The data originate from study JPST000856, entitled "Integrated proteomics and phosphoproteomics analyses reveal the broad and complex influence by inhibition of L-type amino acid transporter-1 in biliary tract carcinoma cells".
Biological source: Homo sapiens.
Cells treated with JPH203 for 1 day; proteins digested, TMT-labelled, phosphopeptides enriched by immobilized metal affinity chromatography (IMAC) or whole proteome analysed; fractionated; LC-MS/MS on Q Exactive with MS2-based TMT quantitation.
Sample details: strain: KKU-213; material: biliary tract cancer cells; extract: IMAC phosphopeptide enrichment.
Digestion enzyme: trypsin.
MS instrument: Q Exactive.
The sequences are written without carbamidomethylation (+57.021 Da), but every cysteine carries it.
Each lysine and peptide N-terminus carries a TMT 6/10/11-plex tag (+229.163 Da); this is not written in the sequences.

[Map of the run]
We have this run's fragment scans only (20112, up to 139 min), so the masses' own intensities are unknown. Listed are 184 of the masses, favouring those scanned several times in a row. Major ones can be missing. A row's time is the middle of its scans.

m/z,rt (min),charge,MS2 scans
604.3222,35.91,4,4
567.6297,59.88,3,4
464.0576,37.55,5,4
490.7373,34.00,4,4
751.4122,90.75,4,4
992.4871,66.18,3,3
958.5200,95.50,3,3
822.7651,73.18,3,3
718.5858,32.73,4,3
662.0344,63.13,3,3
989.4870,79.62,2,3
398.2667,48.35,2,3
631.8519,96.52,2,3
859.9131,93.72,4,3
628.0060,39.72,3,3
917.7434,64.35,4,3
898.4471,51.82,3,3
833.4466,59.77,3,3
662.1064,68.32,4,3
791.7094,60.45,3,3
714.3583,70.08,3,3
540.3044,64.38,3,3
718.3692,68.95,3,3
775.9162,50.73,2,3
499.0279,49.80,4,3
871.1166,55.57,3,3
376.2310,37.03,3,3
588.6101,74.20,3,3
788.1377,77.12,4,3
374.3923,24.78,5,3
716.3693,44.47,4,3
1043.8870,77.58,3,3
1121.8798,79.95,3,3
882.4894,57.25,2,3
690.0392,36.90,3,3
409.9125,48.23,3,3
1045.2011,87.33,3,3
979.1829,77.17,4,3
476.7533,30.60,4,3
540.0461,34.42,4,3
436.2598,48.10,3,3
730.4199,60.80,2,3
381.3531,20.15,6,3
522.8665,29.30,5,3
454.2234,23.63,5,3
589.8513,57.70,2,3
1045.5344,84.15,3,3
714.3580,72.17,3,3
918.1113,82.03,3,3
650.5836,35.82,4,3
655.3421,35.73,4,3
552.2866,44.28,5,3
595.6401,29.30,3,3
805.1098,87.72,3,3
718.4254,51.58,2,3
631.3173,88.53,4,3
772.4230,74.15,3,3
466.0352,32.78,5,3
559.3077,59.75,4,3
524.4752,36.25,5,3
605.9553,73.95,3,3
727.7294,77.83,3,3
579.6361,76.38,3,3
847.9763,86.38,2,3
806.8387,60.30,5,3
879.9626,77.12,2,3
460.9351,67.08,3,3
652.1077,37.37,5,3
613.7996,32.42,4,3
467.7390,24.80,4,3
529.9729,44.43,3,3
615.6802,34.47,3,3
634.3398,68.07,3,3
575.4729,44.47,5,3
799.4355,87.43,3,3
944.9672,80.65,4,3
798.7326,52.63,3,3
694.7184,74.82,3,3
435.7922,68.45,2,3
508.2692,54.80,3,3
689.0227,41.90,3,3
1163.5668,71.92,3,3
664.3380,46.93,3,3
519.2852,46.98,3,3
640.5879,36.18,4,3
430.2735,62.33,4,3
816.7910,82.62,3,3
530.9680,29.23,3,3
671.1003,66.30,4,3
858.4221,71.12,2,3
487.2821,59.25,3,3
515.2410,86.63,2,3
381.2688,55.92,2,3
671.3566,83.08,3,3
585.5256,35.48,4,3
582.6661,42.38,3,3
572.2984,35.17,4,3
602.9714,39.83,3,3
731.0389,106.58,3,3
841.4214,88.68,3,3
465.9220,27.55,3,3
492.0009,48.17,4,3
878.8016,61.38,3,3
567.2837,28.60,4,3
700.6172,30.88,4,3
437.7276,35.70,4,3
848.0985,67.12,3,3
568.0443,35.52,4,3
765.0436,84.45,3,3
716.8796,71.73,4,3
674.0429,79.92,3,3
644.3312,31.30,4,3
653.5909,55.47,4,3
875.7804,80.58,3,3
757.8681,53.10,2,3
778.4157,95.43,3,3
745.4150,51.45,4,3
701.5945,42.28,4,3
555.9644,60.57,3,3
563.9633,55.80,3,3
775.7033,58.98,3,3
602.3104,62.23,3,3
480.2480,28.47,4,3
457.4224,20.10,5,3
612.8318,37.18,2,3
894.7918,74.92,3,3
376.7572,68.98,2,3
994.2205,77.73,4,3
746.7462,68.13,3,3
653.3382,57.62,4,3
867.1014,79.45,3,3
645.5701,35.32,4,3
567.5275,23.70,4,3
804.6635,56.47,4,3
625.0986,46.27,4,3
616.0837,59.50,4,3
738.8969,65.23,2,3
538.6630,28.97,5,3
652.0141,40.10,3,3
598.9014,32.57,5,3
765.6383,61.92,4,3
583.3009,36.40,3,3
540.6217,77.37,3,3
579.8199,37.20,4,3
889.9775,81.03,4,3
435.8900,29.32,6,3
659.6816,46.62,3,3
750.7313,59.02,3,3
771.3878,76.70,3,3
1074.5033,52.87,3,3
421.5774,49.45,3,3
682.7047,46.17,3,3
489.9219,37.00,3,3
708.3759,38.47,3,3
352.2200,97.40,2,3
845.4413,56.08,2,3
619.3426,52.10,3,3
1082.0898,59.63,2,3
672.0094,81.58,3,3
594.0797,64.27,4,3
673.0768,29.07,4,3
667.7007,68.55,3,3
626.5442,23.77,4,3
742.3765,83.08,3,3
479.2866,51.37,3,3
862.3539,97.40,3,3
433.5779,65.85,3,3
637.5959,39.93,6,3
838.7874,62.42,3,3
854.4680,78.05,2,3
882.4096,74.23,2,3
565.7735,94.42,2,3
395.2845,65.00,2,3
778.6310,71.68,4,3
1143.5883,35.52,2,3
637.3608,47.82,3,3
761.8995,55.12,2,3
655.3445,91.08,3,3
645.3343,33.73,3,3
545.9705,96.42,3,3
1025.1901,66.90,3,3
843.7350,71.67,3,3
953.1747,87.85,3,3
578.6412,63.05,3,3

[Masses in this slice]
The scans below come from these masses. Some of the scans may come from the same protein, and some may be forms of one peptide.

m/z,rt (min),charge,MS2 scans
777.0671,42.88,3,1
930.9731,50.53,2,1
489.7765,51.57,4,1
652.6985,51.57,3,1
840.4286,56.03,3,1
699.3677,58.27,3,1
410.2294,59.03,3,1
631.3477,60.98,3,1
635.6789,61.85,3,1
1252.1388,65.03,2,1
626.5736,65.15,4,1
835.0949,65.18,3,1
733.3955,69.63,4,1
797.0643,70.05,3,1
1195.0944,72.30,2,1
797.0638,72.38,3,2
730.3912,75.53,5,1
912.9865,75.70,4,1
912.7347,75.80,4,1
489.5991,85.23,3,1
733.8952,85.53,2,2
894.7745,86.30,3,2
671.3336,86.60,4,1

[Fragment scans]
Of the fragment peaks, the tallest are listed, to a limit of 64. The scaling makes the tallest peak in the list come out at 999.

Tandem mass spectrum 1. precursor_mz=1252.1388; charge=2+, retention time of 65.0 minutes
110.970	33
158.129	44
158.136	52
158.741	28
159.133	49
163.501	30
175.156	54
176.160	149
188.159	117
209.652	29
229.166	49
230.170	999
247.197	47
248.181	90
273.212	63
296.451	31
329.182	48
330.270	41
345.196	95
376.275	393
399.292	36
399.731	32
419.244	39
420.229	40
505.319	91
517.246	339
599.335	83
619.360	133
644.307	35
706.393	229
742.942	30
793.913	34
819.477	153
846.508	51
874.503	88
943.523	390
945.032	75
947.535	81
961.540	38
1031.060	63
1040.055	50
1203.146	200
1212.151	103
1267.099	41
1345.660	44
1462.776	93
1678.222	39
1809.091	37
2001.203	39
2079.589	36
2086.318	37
Putative IDs:
1. DGDKS[Phospho]PMSSLQISNEK [90%]
From: Death domain-associated protein 6 (DAXX, Q9UER7)
What each peak is:
376.275 y1
505.319 y2
619.360 y3
706.393 y4
819.477 y5
947.535 y6
1462.776 y11
345.196 b1
517.246 b3
874.503 b4
945.032 y13-98(2+)
1031.060 y15-98(2+)
943.523 b5-98
793.913 b11-98(2+)
846.508 a4
1203.146 prec-98(2+)
329.182 internal SLQ
644.307 internal PMSSLQ
230.170 whole tag

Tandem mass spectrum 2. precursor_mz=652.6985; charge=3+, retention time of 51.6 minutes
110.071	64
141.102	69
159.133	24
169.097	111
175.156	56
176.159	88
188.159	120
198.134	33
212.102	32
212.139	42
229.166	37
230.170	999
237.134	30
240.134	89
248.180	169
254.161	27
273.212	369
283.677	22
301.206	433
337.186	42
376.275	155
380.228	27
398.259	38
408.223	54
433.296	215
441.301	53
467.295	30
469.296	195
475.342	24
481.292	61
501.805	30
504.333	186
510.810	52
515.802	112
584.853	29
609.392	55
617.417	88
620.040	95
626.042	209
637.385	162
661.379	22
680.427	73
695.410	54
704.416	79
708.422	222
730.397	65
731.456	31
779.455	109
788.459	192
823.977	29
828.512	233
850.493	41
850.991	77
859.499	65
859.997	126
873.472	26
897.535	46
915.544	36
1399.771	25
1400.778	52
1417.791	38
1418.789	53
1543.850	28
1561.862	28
Putative IDs:
1. APAPAAPRS[Phospho]PNLAGK [99%]
From: Microtubule cross-linking factor 1 (MTCL1, Q9Y4B5)
What each peak is:
376.275 y1
433.296 y2
504.333 y3
617.417 y4
731.456 y5
828.512 y6
301.206 b1
398.259 b2
469.296 b3
637.385 b5
708.422 b6
481.292 b8(2+)
897.535 y7-98
695.410 y12-98(2+)
779.455 y14-98(2+)
515.802 b9-98(2+)
273.212 a1
441.301 a3
609.392 a5
680.427 a6
620.040 prec-98(3+)
141.102 internal PA-28
169.097 internal PA
212.102 internal PN
240.134 internal APA
254.161 internal PR
337.186 internal PAPA
408.223 internal PAPAA
230.170 whole tag

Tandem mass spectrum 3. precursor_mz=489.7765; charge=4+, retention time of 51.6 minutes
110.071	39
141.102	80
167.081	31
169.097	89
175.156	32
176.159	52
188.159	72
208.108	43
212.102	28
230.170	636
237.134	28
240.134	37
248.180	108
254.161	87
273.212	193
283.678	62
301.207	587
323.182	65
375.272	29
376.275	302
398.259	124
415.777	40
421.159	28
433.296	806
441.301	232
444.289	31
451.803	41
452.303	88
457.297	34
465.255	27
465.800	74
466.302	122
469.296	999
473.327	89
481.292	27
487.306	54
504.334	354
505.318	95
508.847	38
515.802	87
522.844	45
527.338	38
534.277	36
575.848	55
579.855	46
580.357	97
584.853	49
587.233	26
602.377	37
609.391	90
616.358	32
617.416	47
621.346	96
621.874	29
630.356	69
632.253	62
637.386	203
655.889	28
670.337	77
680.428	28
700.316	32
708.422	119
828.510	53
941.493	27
The same neutral mass as scan 2, at another charge and at about the same time. The peaks in common include scan 2's b5, b6, b8(2+), y1, y2, y3, y4 and y6.
Putative IDs:
1. APAPAAPRS[Phospho]PNLAGK [99%]
From: Microtubule cross-linking factor 1 (MTCL1, Q9Y4B5)
What each peak is:
376.275 y1
433.296 y2
504.334 y3
617.416 y4
828.510 y6
301.207 b1
398.259 b2
469.296 b3
637.386 b5
708.422 b6
481.292 b8(2+)
670.337 b11(2+)
487.306 y3-17
575.848 y9-98(2+)
515.802 b9-98(2+)
621.346 b11-98(2+)
273.212 a1
441.301 a3
609.391 a5
680.428 a6
141.102 internal PA-28
169.097 internal PA
212.102 internal PN
240.134 internal APA
254.161 internal PR
421.159 internal PRS[Phospho]
632.253 internal PRS[Phospho]PN
230.170 whole tag

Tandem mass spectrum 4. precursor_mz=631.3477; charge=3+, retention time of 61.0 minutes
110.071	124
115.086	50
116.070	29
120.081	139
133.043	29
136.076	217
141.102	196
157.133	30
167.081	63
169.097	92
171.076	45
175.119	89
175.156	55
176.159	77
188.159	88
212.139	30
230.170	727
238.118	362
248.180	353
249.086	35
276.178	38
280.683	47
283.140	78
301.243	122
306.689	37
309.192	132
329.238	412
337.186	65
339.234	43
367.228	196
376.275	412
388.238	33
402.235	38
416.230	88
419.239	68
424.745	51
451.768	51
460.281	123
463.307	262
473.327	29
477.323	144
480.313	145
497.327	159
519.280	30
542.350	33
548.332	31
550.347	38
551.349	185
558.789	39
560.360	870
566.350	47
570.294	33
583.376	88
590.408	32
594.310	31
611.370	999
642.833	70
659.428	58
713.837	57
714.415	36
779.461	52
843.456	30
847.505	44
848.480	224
Putative IDs:
1. VPANPAS[Phospho]VSTVPSK [98%]
From: Mitochondrial antiviral-signaling protein (MAVS, Q7Z434)
What each peak is:
376.275 y1
463.307 y2
560.360 y3
280.683 y3(2+)
659.428 y4
847.505 y6
329.238 b1
497.327 b3
611.370 b4
779.461 b6
542.350 y3-18
848.480 b7-98
301.243 a1
583.376 a4
141.102 internal PA-28
169.097 internal PA
283.140 internal PAN
230.170 whole tag

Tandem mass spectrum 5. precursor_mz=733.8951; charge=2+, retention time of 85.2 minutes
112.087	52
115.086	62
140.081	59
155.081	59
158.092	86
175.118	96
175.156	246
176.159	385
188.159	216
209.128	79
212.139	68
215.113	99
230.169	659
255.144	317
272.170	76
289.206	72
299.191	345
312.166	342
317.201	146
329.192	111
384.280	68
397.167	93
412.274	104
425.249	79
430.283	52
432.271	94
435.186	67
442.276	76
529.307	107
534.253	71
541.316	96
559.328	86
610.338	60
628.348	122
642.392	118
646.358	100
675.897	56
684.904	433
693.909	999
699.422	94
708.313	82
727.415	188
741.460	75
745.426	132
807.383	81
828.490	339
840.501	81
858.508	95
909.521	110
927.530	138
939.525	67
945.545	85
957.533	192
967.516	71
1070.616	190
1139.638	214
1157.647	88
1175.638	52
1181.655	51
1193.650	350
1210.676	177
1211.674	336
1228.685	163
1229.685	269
Putative IDs:
1. S[Phospho]LESVLSLGPR [99%]
From: Non-receptor tyrosine-protein kinase TNK1 (TNK1, Q13470)
What each peak is:
175.118 y1
272.170 y2
329.192 y3
442.276 y4
529.307 y5
642.392 y6
741.460 y7
828.490 y8
957.533 y9
1070.616 y10
397.167 b1
158.092 y1-17
255.144 y2-17
312.166 y3-17
425.249 y4-17
939.525 y9-18
412.274 b2-98
541.316 b3-98
628.348 b4-98
708.313 b4-18
727.415 b5-98
807.383 b5-18
840.501 b6-98
927.530 b7-98
684.904 prec-98(2+)
112.087 Imm-R-17
230.169 whole tag

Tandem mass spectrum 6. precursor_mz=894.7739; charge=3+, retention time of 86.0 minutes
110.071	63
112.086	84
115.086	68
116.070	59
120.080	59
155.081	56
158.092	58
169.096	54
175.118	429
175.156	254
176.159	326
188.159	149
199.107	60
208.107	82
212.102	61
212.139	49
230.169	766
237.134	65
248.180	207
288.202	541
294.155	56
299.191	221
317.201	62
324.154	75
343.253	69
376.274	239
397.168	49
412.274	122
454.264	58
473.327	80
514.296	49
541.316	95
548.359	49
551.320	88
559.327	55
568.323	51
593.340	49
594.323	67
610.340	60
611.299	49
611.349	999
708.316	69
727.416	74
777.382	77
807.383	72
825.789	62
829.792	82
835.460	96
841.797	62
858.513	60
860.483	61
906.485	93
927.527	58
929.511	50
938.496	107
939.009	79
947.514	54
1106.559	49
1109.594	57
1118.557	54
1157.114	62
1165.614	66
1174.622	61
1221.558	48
Putative IDs:
1. S[Phospho]LESVLSLGPRPTGGGSS[Phospho]PPEIR [75%]
2. S[Phospho]LESVLSLGPRPTGGGS[Phospho]SPPEIR [5%]
The site of the modification is ambiguous.
From: Non-receptor tyrosine-protein kinase TNK1 (TNK1, Q13470)
What each peak is for the leading candidate:
175.118 y1
288.202 y2
514.296 y4
611.349 y5
397.168 b1
158.092 y1-17
593.340 y5-18
594.323 y5-17
412.274 b2-98
541.316 b3-98
708.316 b4-18
727.416 b5-98
807.383 b5-18
927.527 b7-98
860.483 b16-98(2+)
611.299 a3
324.154 internal PPE
112.086 Imm-R-17
230.169 whole tag

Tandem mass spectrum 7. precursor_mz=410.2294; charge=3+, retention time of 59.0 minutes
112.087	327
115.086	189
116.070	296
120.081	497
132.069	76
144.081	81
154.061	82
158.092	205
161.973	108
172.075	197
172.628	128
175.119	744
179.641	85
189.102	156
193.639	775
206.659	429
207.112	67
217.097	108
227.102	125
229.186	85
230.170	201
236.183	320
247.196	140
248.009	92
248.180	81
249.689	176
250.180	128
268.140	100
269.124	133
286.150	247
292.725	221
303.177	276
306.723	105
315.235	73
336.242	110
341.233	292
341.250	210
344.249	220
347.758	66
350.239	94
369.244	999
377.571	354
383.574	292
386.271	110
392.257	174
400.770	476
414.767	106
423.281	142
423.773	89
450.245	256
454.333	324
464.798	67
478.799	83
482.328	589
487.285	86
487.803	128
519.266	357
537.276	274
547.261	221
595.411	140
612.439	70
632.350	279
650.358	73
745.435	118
Putative IDs:
1. RLLS[Phospho]FQR [99%]
From: High affinity 3',5'-cyclic-AMP phosphodiesterase 7A (PDE7A, Q13946) (or a close relative)
What each peak is:
175.119 y1
303.177 y2
450.245 y3
386.271 b1
193.639 b1(2+)
250.180 b2(2+)
612.439 b3
306.723 b3(2+)
158.092 y1-17
286.150 y2-17
519.266 y4-98
632.350 y5-98
745.435 y6-98
482.328 b2-17
595.411 b3-17
341.233 b4-98(2+)
414.767 b5-98(2+)
478.799 b6-98(2+)
377.571 prec-98(3+)
112.087 Imm-R-17
120.081 Imm-F
230.170 whole tag

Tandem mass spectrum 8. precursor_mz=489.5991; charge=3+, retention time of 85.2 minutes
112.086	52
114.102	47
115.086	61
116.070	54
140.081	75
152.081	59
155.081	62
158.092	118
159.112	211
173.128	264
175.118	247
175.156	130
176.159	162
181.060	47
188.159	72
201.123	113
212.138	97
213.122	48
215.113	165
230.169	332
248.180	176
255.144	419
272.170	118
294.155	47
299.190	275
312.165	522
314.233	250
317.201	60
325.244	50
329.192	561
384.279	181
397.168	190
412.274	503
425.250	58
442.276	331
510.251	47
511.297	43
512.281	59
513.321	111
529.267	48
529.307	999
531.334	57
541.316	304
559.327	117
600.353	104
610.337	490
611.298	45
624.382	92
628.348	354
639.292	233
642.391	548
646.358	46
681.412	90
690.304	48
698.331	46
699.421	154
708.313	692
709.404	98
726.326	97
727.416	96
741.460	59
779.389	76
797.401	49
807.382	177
Same neutral mass as scan 5, at another charge and at about the same time. Shared peaks include that scan's b1, y1, y2, y3, y4, y5, y6 and y7.
Putative IDs:
1. S[Phospho]LESVLSLGPR [99%]
From: Non-receptor tyrosine-protein kinase TNK1 (TNK1, Q13470)
What each peak is:
175.118 y1
272.170 y2
329.192 y3
442.276 y4
529.307 y5
642.391 y6
741.460 y7
397.168 b1
510.251 b2
639.292 b3
726.326 b4
158.092 y1-17
255.144 y2-17
312.165 y3-17
425.250 y4-17
511.297 y5-18
512.281 y5-17
624.382 y6-18
412.274 b2-98
541.316 b3-98
628.348 b4-98
708.313 b4-18
727.416 b5-98
807.382 b5-18
611.298 a3
698.331 a4
155.081 internal GP
173.128 internal LS-28
201.123 internal LS
112.086 Imm-R-17
230.169 whole tag

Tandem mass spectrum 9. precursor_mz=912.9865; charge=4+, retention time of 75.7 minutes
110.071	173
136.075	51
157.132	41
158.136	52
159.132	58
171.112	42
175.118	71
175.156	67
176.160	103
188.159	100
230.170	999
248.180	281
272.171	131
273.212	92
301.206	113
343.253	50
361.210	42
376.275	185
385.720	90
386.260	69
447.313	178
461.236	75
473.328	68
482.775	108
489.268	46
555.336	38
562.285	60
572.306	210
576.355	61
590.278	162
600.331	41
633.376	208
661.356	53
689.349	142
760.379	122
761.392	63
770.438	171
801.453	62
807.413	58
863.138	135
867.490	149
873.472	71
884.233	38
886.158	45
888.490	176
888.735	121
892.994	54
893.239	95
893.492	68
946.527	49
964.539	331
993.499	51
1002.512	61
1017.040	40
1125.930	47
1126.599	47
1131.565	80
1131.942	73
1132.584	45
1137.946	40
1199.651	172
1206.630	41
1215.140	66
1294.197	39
Putative IDs:
1. ACEVALEEIKAETEKQS[Phospho]PPHGEAK at M+1 [95%]
From: Brefeldin A-inhibited guanine nucleotide-exchange protein 1 (ARFGEF1, Q9Y6D6)
What each peak is:
376.275 y1
447.313 y2
576.355 y3
633.376 y4
770.438 y5
385.720 y5(2+)
867.490 y6
964.539 y7
482.775 y7(2+)
301.206 b1
461.236 b2
590.278 b3
689.349 b4
760.379 b5
873.472 b6
1002.512 b7
1131.565 b8
801.453 b10(2+)
946.527 y7-18
273.212 a1
562.285 a3
661.356 a4
171.112 internal VA
110.071 Imm-H
230.170 whole tag

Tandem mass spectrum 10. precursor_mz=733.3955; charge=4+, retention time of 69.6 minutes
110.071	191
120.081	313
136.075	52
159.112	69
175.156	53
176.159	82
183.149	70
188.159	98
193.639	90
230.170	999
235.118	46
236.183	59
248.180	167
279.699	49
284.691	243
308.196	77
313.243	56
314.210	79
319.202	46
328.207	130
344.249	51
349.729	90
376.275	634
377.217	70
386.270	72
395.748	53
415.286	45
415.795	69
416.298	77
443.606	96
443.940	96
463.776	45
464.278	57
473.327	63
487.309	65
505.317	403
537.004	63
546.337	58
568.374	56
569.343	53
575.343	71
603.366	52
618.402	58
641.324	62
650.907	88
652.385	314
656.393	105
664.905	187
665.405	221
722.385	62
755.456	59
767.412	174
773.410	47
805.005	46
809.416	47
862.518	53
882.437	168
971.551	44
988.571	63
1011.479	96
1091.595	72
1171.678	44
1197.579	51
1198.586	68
Putative IDs:
1. RLS[Phospho]SASTGKPPLSVEDDFEK [95%]
From: Zinc finger CCCH domain-containing protein 11A (ZC3H11A, O75152) (or a close relative)
What each peak is:
376.275 y1
505.317 y2
652.385 y3
767.412 y4
882.437 y5
1011.479 y6
1197.579 y8
386.270 b1
193.639 b1(2+)
809.416 b18(3+)
487.309 y2-18
568.374 b3-98
284.691 b3-98(2+)
328.207 b4-98(2+)
971.551 b8-98
664.905 b9-98(2+)
308.196 internal PPL
415.286 internal GK
603.366 internal STGK
120.081 Imm-F
230.170 whole tag
665.405 b9-98(2+) M+1
1198.586 y8 M+1

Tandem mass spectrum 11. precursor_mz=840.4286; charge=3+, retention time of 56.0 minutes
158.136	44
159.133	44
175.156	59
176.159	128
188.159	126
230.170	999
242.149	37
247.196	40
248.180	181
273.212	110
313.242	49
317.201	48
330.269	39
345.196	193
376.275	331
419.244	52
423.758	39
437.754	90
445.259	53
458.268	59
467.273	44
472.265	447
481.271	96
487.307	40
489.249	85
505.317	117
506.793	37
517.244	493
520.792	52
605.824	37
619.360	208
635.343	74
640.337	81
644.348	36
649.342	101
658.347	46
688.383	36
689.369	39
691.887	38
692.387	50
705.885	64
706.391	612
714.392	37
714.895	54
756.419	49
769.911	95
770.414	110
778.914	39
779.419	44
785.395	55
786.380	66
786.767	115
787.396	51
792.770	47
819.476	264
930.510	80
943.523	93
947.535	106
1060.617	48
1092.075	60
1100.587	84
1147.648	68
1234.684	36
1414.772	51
Relative to scan 1, this peptide measures about 16.00 Da heavier. Recurring here: scan 1's b1, b3, y1, y2, y3, y4, y5 and y6.
Putative IDs:
1. DGDKS[Phospho]PM[Oxidation]SSLQISNEK [99%]
From: Death domain-associated protein 6 (DAXX, Q9UER7)
What each peak is:
376.275 y1
505.317 y2
619.360 y3
706.391 y4
819.476 y5
947.535 y6
1060.617 y7
1147.648 y8
1234.684 y9
345.196 b1
517.244 b3
437.754 b4(2+)
487.307 y2-18
688.383 y4-18
689.369 y4-17
930.510 y6-17
1414.772 y11-64
943.523 b5-98
472.265 b5-98(2+)
520.792 b6-98(2+)
317.201 a1
489.249 a3
242.149 internal LQ
230.170 whole tag

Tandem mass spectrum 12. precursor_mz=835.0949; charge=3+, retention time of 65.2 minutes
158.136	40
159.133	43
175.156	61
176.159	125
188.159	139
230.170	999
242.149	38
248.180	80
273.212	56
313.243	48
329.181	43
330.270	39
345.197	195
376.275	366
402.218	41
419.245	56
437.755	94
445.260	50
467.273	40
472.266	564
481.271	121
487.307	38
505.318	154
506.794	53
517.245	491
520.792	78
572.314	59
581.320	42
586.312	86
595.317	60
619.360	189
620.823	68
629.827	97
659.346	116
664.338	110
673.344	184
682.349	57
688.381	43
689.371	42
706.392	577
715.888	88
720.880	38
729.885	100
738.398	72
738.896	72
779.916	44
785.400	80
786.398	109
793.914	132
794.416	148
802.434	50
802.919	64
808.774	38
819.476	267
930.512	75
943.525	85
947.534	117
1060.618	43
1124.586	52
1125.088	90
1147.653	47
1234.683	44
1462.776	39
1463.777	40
Same neutral mass as scan 1, in a different charge state and at about the same time. Shared peaks include scan 1's b3, y1, y2, y3, y4, y5, y6 and y11.
Putative IDs:
1. DGDKS[Phospho]PMSSLQISNEK [99%]
From: Death domain-associated protein 6 (DAXX, Q9UER7)
What each peak is:
376.275 y1
505.318 y2
619.360 y3
706.392 y4
819.476 y5
947.534 y6
1060.618 y7
1147.653 y8
1234.683 y9
1462.776 y11
345.197 b1
402.218 b2
517.245 b3
437.755 b4(2+)
487.307 y2-18
688.381 y4-18
689.371 y4-17
930.512 y6-17
943.525 b5-98
472.266 b5-98(2+)
520.792 b6-98(2+)
586.312 b7-98(2+)
629.827 b8-98(2+)
673.344 b9-98(2+)
729.885 b10-98(2+)
793.914 b11-98(2+)
802.434 prec-98(3+)
242.149 internal LQ
329.181 internal SLQ
230.170 whole tag
794.416 b11-98(2+) M+1
1463.777 y11 M+1

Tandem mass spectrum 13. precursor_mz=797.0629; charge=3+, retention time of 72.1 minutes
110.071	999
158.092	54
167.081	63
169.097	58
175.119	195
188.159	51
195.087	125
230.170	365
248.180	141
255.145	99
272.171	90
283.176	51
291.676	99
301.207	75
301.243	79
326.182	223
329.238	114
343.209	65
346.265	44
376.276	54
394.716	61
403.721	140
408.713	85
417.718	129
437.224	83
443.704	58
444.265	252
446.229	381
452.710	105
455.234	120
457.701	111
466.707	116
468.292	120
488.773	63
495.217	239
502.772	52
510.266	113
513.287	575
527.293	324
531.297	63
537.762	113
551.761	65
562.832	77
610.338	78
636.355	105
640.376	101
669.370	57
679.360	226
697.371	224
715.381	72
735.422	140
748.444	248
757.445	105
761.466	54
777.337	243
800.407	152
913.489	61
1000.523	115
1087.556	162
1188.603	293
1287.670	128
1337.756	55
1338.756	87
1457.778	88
Putative IDs:
1. VDS[Phospho]PSHGLVTSSLCIPSPAR [95%]
2. VDSPS[Phospho]HGLVTSSLCIPSPAR [5%]
The site of the modification is ambiguous.
From: Death domain-associated protein 6 (DAXX, Q9UER7)
What each peak is for the leading candidate:
175.119 y1
343.209 y3
527.293 y5
640.376 y6
800.407 y7
913.489 y8
1000.523 y9
1087.556 y10
1188.603 y11
1287.670 y12
1457.778 y14
329.238 b1
444.265 b2
466.707 b6(2+)
495.217 b7(2+)
551.761 b8(2+)
158.092 y1-17
326.182 y3-17
510.266 y5-17
255.145 y5-18(2+)
513.287 b3-98
610.338 b4-98
697.371 b5-98
777.337 b5-18
417.718 b6-98(2+)
457.701 b6-18(2+)
446.229 b7-98(2+)
502.772 b8-98(2+)
301.243 a1
169.097 internal PA
195.087 internal HG
110.071 Imm-H
230.170 whole tag

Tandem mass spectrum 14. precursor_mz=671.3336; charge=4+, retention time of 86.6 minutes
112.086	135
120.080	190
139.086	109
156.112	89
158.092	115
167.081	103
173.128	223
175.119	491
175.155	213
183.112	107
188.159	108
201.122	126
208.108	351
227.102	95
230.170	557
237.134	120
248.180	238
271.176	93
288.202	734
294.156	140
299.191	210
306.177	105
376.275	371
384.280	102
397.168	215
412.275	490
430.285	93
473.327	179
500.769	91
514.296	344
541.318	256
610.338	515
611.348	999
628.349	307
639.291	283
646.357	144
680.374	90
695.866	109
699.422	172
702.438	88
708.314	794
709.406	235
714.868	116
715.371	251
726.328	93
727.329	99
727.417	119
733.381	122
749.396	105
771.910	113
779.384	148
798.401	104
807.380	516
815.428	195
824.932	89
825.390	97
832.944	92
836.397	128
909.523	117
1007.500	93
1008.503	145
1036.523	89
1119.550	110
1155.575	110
Against scan 8, the neutral mass is about 1215.53 Da heavier. The peaks in common include scan 8's b1, b3, b4 and y1.
Putative IDs:
1. S[Phospho]LESVLSLGPRPTGGGSS[Phospho]PPEIR [85%]
From: Non-receptor tyrosine-protein kinase TNK1 (TNK1, Q13470)
What each peak is:
175.119 y1
288.202 y2
514.296 y4
611.348 y5
306.177 y5(2+)
397.168 b1
639.291 b3
726.328 b4
825.390 b5
158.092 y1-17
271.176 y2-17
680.374 y6-98
412.275 b2-98
541.318 b3-98
628.349 b4-98
708.314 b4-18
727.417 b5-98
807.380 b5-18
1007.500 b7-18
815.428 b13-17(2+)
173.128 internal LS-28
183.112 internal LS-18
201.122 internal LS
227.102 internal PE
112.086 Imm-R-17
230.170 whole tag

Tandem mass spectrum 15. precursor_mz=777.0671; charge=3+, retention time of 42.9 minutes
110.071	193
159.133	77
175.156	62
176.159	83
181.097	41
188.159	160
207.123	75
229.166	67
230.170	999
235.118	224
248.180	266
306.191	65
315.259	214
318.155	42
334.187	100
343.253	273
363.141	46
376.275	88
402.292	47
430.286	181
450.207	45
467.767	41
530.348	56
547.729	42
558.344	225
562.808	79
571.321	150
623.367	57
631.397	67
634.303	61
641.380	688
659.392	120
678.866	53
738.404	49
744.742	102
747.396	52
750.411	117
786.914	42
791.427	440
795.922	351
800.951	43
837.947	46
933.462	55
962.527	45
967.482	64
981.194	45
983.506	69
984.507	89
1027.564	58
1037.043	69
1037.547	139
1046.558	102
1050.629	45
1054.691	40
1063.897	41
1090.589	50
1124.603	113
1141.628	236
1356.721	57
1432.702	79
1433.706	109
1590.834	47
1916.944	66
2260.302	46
Putative IDs:
1. LSQT[Phospho]PHSQPPRPGTCK [99%]
From: Death domain-associated protein 6 (DAXX, Q9UER7)
What each peak is:
376.275 y1
791.427 y5
1141.628 y8
571.321 y8(2+)
1356.721 y10
678.866 y10(2+)
747.396 y11(2+)
1590.834 y12
795.922 y12(2+)
343.253 b1
430.286 b2
558.344 b3
1124.603 y8-17
562.808 y8-17(2+)
786.914 y12-18(2+)
641.380 b4-98
962.527 b7-98
1090.589 b8-98
634.303 b9-18(2+)
315.259 a1
402.292 a2
530.348 a3
207.123 internal PH-28
235.118 internal PH
450.207 internal PHSQ
110.071 Imm-H
230.170 whole tag

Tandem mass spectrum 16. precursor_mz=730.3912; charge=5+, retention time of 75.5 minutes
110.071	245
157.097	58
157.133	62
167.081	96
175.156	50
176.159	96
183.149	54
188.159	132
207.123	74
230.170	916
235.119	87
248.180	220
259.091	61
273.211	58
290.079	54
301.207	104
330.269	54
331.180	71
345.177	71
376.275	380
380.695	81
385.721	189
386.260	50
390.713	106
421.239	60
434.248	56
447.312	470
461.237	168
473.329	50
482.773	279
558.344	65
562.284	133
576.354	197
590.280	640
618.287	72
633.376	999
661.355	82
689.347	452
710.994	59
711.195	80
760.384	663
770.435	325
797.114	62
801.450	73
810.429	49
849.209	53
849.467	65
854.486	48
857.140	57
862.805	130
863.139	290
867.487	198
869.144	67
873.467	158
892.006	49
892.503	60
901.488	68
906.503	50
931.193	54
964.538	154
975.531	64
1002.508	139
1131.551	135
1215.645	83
Putative IDs:
1. ACEVALEEIKAET[Phospho]EKQSPPHGEAK [75%]
2. ACEVALEEIKAETEKQS[Phospho]PPHGEAK [20%]
The site of the modification is ambiguous.
From: Brefeldin A-inhibited guanine nucleotide-exchange protein 1 (ARFGEF1, Q9Y6D6)
What each peak is for the leading candidate:
376.275 y1
447.312 y2
576.354 y3
633.376 y4
770.435 y5
385.721 y5(2+)
867.487 y6
434.248 y6(2+)
964.538 y7
482.773 y7(2+)
301.207 b1
461.237 b2
590.280 b3
689.347 b4
760.384 b5
873.467 b6
1002.508 b7
1131.551 b8
801.450 b10(2+)
901.488 b12(2+)
558.344 y3-18
273.211 a1
562.284 a3
661.355 a4
207.123 internal PH-28
235.119 internal PH
259.091 internal EE
290.079 internal CE
110.071 Imm-H
230.170 whole tag

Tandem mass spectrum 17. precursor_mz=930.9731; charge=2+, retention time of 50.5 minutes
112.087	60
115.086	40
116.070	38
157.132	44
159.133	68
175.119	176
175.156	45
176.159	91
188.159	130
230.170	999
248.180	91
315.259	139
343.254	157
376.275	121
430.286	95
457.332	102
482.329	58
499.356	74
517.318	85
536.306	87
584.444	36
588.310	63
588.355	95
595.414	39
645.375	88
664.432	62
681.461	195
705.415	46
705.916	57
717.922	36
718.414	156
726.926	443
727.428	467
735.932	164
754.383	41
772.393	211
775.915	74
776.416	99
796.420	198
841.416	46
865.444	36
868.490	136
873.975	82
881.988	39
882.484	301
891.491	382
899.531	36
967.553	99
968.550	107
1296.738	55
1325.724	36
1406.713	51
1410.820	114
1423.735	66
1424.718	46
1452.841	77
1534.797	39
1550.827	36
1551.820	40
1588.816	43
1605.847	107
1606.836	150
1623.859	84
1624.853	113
Putative IDs:
1. LSSAGPRS[Phospho]PYCK [99%]
From: ATPase family AAA domain-containing protein 2 (ATAD2, Q6PL18)
What each peak is:
376.275 y1
536.306 y2
796.420 y4
343.254 b1
430.286 b2
517.318 b3
588.355 b4
645.375 b5
865.444 y5-98
588.310 y8-98(2+)
967.553 b8-98
315.259 a1
881.988 prec-98(2+)
112.087 Imm-R-17
230.170 whole tag
968.550 b8-98 M+1

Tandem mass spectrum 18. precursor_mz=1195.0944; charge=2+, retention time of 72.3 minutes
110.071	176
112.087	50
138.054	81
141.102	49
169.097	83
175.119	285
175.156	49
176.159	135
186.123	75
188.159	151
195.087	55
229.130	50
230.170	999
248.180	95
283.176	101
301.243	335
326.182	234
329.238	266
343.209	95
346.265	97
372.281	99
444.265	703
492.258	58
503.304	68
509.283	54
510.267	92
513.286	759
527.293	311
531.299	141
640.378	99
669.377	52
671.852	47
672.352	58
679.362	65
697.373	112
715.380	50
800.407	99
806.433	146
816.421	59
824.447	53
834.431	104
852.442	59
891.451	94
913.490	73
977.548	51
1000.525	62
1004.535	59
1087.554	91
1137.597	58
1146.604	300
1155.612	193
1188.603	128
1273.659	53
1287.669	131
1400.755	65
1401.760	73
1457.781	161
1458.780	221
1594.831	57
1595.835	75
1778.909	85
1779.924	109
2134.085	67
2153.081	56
The same neutral mass as scan 13, in a different charge state and at about the same time. The peaks in common include that scan's y6, y7, y8, y9, y10, y11, y12 and y14.
Putative IDs:
1. VDS[Phospho]PSHGLVTSSLCIPSPAR [80%]
2. VDSPS[Phospho]HGLVTSSLCIPSPAR [15%]
The site of the modification is ambiguous.
From: Death domain-associated protein 6 (DAXX, Q9UER7)
What each peak is for the leading candidate:
175.119 y1
343.209 y3
527.293 y5
640.378 y6
800.407 y7
913.490 y8
1000.525 y9
1087.554 y10
1188.603 y11
1287.669 y12
1400.755 y13
1457.781 y14
1594.831 y15
1778.909 y17
329.238 b1
444.265 b2
229.130 y2-17
326.182 y3-17
509.283 y5-18
510.267 y5-17
513.286 b3-98
697.373 b5-98
834.431 b6-98
891.451 b7-98
1004.535 b8-98
301.243 a1
141.102 internal PA-28
169.097 internal PA
195.087 internal HG
492.258 internal PSHGL
110.071 Imm-H
112.087 Imm-R-17
230.170 whole tag
1401.760 y13 M+1
1458.780 y14 M+1
1595.835 y15 M+1
1779.924 y17 M+1

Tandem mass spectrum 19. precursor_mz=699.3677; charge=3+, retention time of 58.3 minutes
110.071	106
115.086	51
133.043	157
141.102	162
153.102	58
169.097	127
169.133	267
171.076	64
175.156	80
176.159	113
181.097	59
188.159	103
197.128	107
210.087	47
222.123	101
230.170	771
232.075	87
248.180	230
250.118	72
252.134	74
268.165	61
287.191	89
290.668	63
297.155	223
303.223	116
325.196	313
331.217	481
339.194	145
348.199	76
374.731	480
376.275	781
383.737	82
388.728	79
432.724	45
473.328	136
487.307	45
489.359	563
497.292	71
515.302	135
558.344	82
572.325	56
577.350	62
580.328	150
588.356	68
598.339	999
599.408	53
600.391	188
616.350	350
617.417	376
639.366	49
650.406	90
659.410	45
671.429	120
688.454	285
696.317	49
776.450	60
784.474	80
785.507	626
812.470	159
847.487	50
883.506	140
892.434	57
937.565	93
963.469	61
Putative IDs:
1. TPSTPVACST[Phospho]PAQLK [65%]
2. TPSTPVACS[Phospho]TPAQLK [30%]
The site of the modification is ambiguous.
From: ATPase family AAA domain-containing protein 2 (ATAD2, Q6PL18)
What each peak is for the leading candidate:
376.275 y1
489.359 y2
617.417 y3
688.454 y4
785.507 y5
331.217 b1
515.302 b3
616.350 b4
812.470 b6
883.506 b7
599.408 y3-18
600.391 y3-17
671.429 y4-17
497.292 b3-18
598.339 b4-18
303.223 a1
487.307 a3
588.356 a4
784.474 a6
141.102 internal PA-28
169.097 internal PA
169.133 internal PV-28
197.128 internal PV
232.075 internal AC
268.165 internal PVA
297.155 internal PAQ
133.043 Imm-C(cam)
230.170 whole tag

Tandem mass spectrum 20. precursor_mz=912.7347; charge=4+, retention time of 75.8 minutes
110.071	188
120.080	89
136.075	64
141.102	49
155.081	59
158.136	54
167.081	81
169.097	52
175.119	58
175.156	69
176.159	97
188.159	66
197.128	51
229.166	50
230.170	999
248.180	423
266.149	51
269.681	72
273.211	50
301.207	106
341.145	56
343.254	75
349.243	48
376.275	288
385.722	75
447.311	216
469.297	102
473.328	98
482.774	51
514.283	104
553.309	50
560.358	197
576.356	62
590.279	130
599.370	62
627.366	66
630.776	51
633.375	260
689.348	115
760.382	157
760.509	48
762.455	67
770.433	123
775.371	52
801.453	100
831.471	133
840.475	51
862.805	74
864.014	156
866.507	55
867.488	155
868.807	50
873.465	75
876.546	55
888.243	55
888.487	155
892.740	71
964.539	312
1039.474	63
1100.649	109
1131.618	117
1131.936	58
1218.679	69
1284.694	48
Putative IDs:
1. ACEVALEEIKAETEKQS[Phospho]PPHGEAK [90%]
2. ACEVALEEIKAET[Phospho]EKQSPPHGEAK [10%]
The site of the modification is ambiguous.
From: Brefeldin A-inhibited guanine nucleotide-exchange protein 1 (ARFGEF1, Q9Y6D6)
What each peak is for the leading candidate:
376.275 y1
447.311 y2
576.356 y3
633.375 y4
770.433 y5
385.722 y5(2+)
867.488 y6
964.539 y7
482.774 y7(2+)
301.207 b1
590.279 b3
689.348 b4
760.382 b5
873.465 b6
801.453 b10(2+)
273.211 a1
888.243 prec-98(4+)
110.071 Imm-H
230.170 whole tag
888.487 prec-98(4+) M+1

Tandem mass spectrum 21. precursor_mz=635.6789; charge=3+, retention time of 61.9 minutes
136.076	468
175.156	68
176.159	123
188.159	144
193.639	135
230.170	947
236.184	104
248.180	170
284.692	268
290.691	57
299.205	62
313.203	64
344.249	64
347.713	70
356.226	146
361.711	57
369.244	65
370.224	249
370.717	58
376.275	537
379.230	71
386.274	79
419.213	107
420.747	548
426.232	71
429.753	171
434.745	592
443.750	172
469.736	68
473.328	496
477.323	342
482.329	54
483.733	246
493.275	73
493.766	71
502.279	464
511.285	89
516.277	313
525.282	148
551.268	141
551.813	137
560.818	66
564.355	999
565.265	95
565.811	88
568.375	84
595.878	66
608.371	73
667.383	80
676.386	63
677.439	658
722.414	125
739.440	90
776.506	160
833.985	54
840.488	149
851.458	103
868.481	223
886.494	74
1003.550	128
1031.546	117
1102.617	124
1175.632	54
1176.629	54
Putative IDs:
1. RLS[Phospho]GNEYVLSTK [99%]
From: High affinity cAMP-specific and IBMX-insensitive 3',5'-cyclic phosphodiesterase 8A (PDE8A, O60658)
What each peak is:
376.275 y1
477.323 y2
564.355 y3
677.439 y4
776.506 y5
386.274 b1
193.639 b1(2+)
419.213 b5(2+)
483.733 b6(2+)
565.265 b7(2+)
482.329 b2-17
568.375 b3-98
284.692 b3-98(2+)
313.203 b4-98(2+)
739.440 b5-98
370.224 b5-98(2+)
868.481 b6-98
434.745 b6-98(2+)
1031.546 b7-98
516.277 b7-98(2+)
565.811 b8-98(2+)
136.076 Imm-Y
230.170 whole tag

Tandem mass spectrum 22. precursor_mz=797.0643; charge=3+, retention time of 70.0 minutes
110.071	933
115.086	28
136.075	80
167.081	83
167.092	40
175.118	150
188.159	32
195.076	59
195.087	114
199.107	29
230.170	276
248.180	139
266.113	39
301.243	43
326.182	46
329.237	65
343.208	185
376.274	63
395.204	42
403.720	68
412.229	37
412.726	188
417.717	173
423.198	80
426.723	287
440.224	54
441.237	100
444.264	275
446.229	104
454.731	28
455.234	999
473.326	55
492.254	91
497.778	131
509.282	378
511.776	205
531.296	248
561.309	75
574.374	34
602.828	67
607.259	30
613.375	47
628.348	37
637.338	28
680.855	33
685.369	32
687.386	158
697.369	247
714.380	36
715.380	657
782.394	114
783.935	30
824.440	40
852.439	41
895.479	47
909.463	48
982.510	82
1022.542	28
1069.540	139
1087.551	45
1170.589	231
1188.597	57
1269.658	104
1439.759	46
The same precursor as scan 13, but 2 min earlier. A modification may sit on another residue here, which would move the fragments between the two sites. Recurring here: scan 13's b1, b2, y1 and y3.
Putative IDs:
1. VDSPSHGLVTSSLCIPS[Phospho]PAR [99%]
From: Death domain-associated protein 6 (DAXX, Q9UER7)
What each peak is:
175.118 y1
343.208 y3
607.259 y5
329.237 b1
444.264 b2
531.296 b3
628.348 b4
715.380 b5
852.439 b6
426.723 b6(2+)
909.463 b7
455.234 b7(2+)
1022.542 b8
511.776 b8(2+)
561.309 b9(2+)
326.182 y3-17
412.229 y4-98
509.282 y5-98
782.394 y7-98
895.479 y8-98
982.510 y9-98
1069.540 y10-98
1170.589 y11-98
1269.658 y12-98
1439.759 y14-98
697.369 b5-18
417.717 b6-18(2+)
446.229 b7-18(2+)
602.828 b10-18(2+)
301.243 a1
687.386 a5
824.440 a6
167.092 internal HG-28
195.087 internal HG
395.204 internal SHGL
492.254 internal PSHGL
110.071 Imm-H
230.170 whole tag

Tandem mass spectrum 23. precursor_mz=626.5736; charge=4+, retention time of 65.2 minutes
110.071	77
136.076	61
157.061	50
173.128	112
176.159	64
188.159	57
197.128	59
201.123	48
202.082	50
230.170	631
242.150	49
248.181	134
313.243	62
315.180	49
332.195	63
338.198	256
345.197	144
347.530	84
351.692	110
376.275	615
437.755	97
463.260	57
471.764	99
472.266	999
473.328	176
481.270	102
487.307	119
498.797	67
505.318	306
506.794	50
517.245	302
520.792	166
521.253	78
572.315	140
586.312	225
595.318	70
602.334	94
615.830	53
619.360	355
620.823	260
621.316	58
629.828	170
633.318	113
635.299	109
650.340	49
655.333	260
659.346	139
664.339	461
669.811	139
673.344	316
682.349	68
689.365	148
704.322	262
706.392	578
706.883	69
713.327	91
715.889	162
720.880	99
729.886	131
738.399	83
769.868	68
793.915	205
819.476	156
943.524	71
Same neutral mass as scan 1, at another charge and at about the same time. Recurring here: scan 1's b1, b3, y1, y2, y3, y4 and y5.
Putative IDs:
1. DGDKS[Phospho]PMSSLQISNEK [99%]
From: Death domain-associated protein 6 (DAXX, Q9UER7)
What each peak is:
376.275 y1
505.318 y2
619.360 y3
706.392 y4
819.476 y5
345.197 b1
517.245 b3
437.755 b4(2+)
521.253 b5(2+)
635.299 b7(2+)
487.307 y2-18
602.334 y3-17
689.365 y4-17
943.524 b5-98
472.266 b5-98(2+)
520.792 b6-98(2+)
586.312 b7-98(2+)
629.828 b8-98(2+)
669.811 b8-18(2+)
673.344 b9-98(2+)
713.327 b9-18(2+)
729.886 b10-98(2+)
769.868 b10-18(2+)
793.915 b11-98(2+)
173.128 internal SL-28
201.123 internal SL
202.082 internal SN
242.150 internal LQ
230.170 whole tag

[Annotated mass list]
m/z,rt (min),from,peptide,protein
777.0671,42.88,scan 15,LSQT[Phospho]PHSQPPRPGTCK,DAXX
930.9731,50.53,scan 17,LSSAGPRS[Phospho]PYCK,ATAD2
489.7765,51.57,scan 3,APAPAAPRS[Phospho]PNLAGK,MTCL1
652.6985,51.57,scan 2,APAPAAPRS[Phospho]PNLAGK,MTCL1
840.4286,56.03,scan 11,DGDKS[Phospho]PM[Oxidation]SSLQISNEK,DAXX
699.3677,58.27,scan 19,TPSTPVACST[Phospho]PAQLK (site uncertain),ATAD2
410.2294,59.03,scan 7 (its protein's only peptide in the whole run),RLLS[Phospho]FQR,PDE7A (or a close relative) (rests on one peptide)
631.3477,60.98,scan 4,VPANPAS[Phospho]VSTVPSK,MAVS
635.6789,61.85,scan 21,RLS[Phospho]GNEYVLSTK,PDE8A
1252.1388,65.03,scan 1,DGDKS[Phospho]PMSSLQISNEK,DAXX
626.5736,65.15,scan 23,DGDKS[Phospho]PMSSLQISNEK,DAXX
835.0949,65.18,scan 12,DGDKS[Phospho]PMSSLQISNEK,DAXX
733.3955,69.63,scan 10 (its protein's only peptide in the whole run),RLS[Phospho]SASTGKPPLSVEDDFEK,ZC3H11A (or a close relative) (rests on one peptide)
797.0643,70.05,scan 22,VDSPSHGLVTSSLCIPS[Phospho]PAR,DAXX
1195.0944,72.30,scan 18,VDS[Phospho]PSHGLVTSSLCIPSPAR (site uncertain),DAXX
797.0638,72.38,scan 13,VDS[Phospho]PSHGLVTSSLCIPSPAR (site uncertain),DAXX
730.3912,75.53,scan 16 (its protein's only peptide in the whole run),ACEVALEEIKAET[Phospho]EKQSPPHGEAK (site uncertain),ARFGEF1 (rests on one peptide)
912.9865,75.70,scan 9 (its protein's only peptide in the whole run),ACEVALEEIKAETEKQS[Phospho]PPHGEAK at M+1,ARFGEF1 (rests on one peptide)
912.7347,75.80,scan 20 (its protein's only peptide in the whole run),ACEVALEEIKAETEKQS[Phospho]PPHGEAK (site uncertain),ARFGEF1 (rests on one peptide)
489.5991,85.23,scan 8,S[Phospho]LESVLSLGPR,TNK1
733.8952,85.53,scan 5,S[Phospho]LESVLSLGPR,TNK1
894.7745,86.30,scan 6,S[Phospho]LESVLSLGPRPTGGGSS[Phospho]PPEIR (site uncertain),TNK1
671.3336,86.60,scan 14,S[Phospho]LESVLSLGPRPTGGGSS[Phospho]PPEIR,TNK1

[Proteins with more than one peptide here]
- Scans 1, 11, 12, 13, 15, 18, 22 and 23: 3 peptides of Death domain-associated protein 6 (DAXX, Q9UER7). These scans cover residues 491-506 and 686-721 of its 740 residues.
- Scans 5, 6, 8 and 14: 2 peptides of Non-receptor tyrosine-protein kinase TNK1 (TNK1, Q13470). These scans cover residues 502-524 of its 666 residues.
- Scans 17 and 19: 2 peptides of ATPase family AAA domain-containing protein 2 (ATAD2, Q6PL18). These scans cover residues 335-346 and 1149-1163 of its 1390 residues.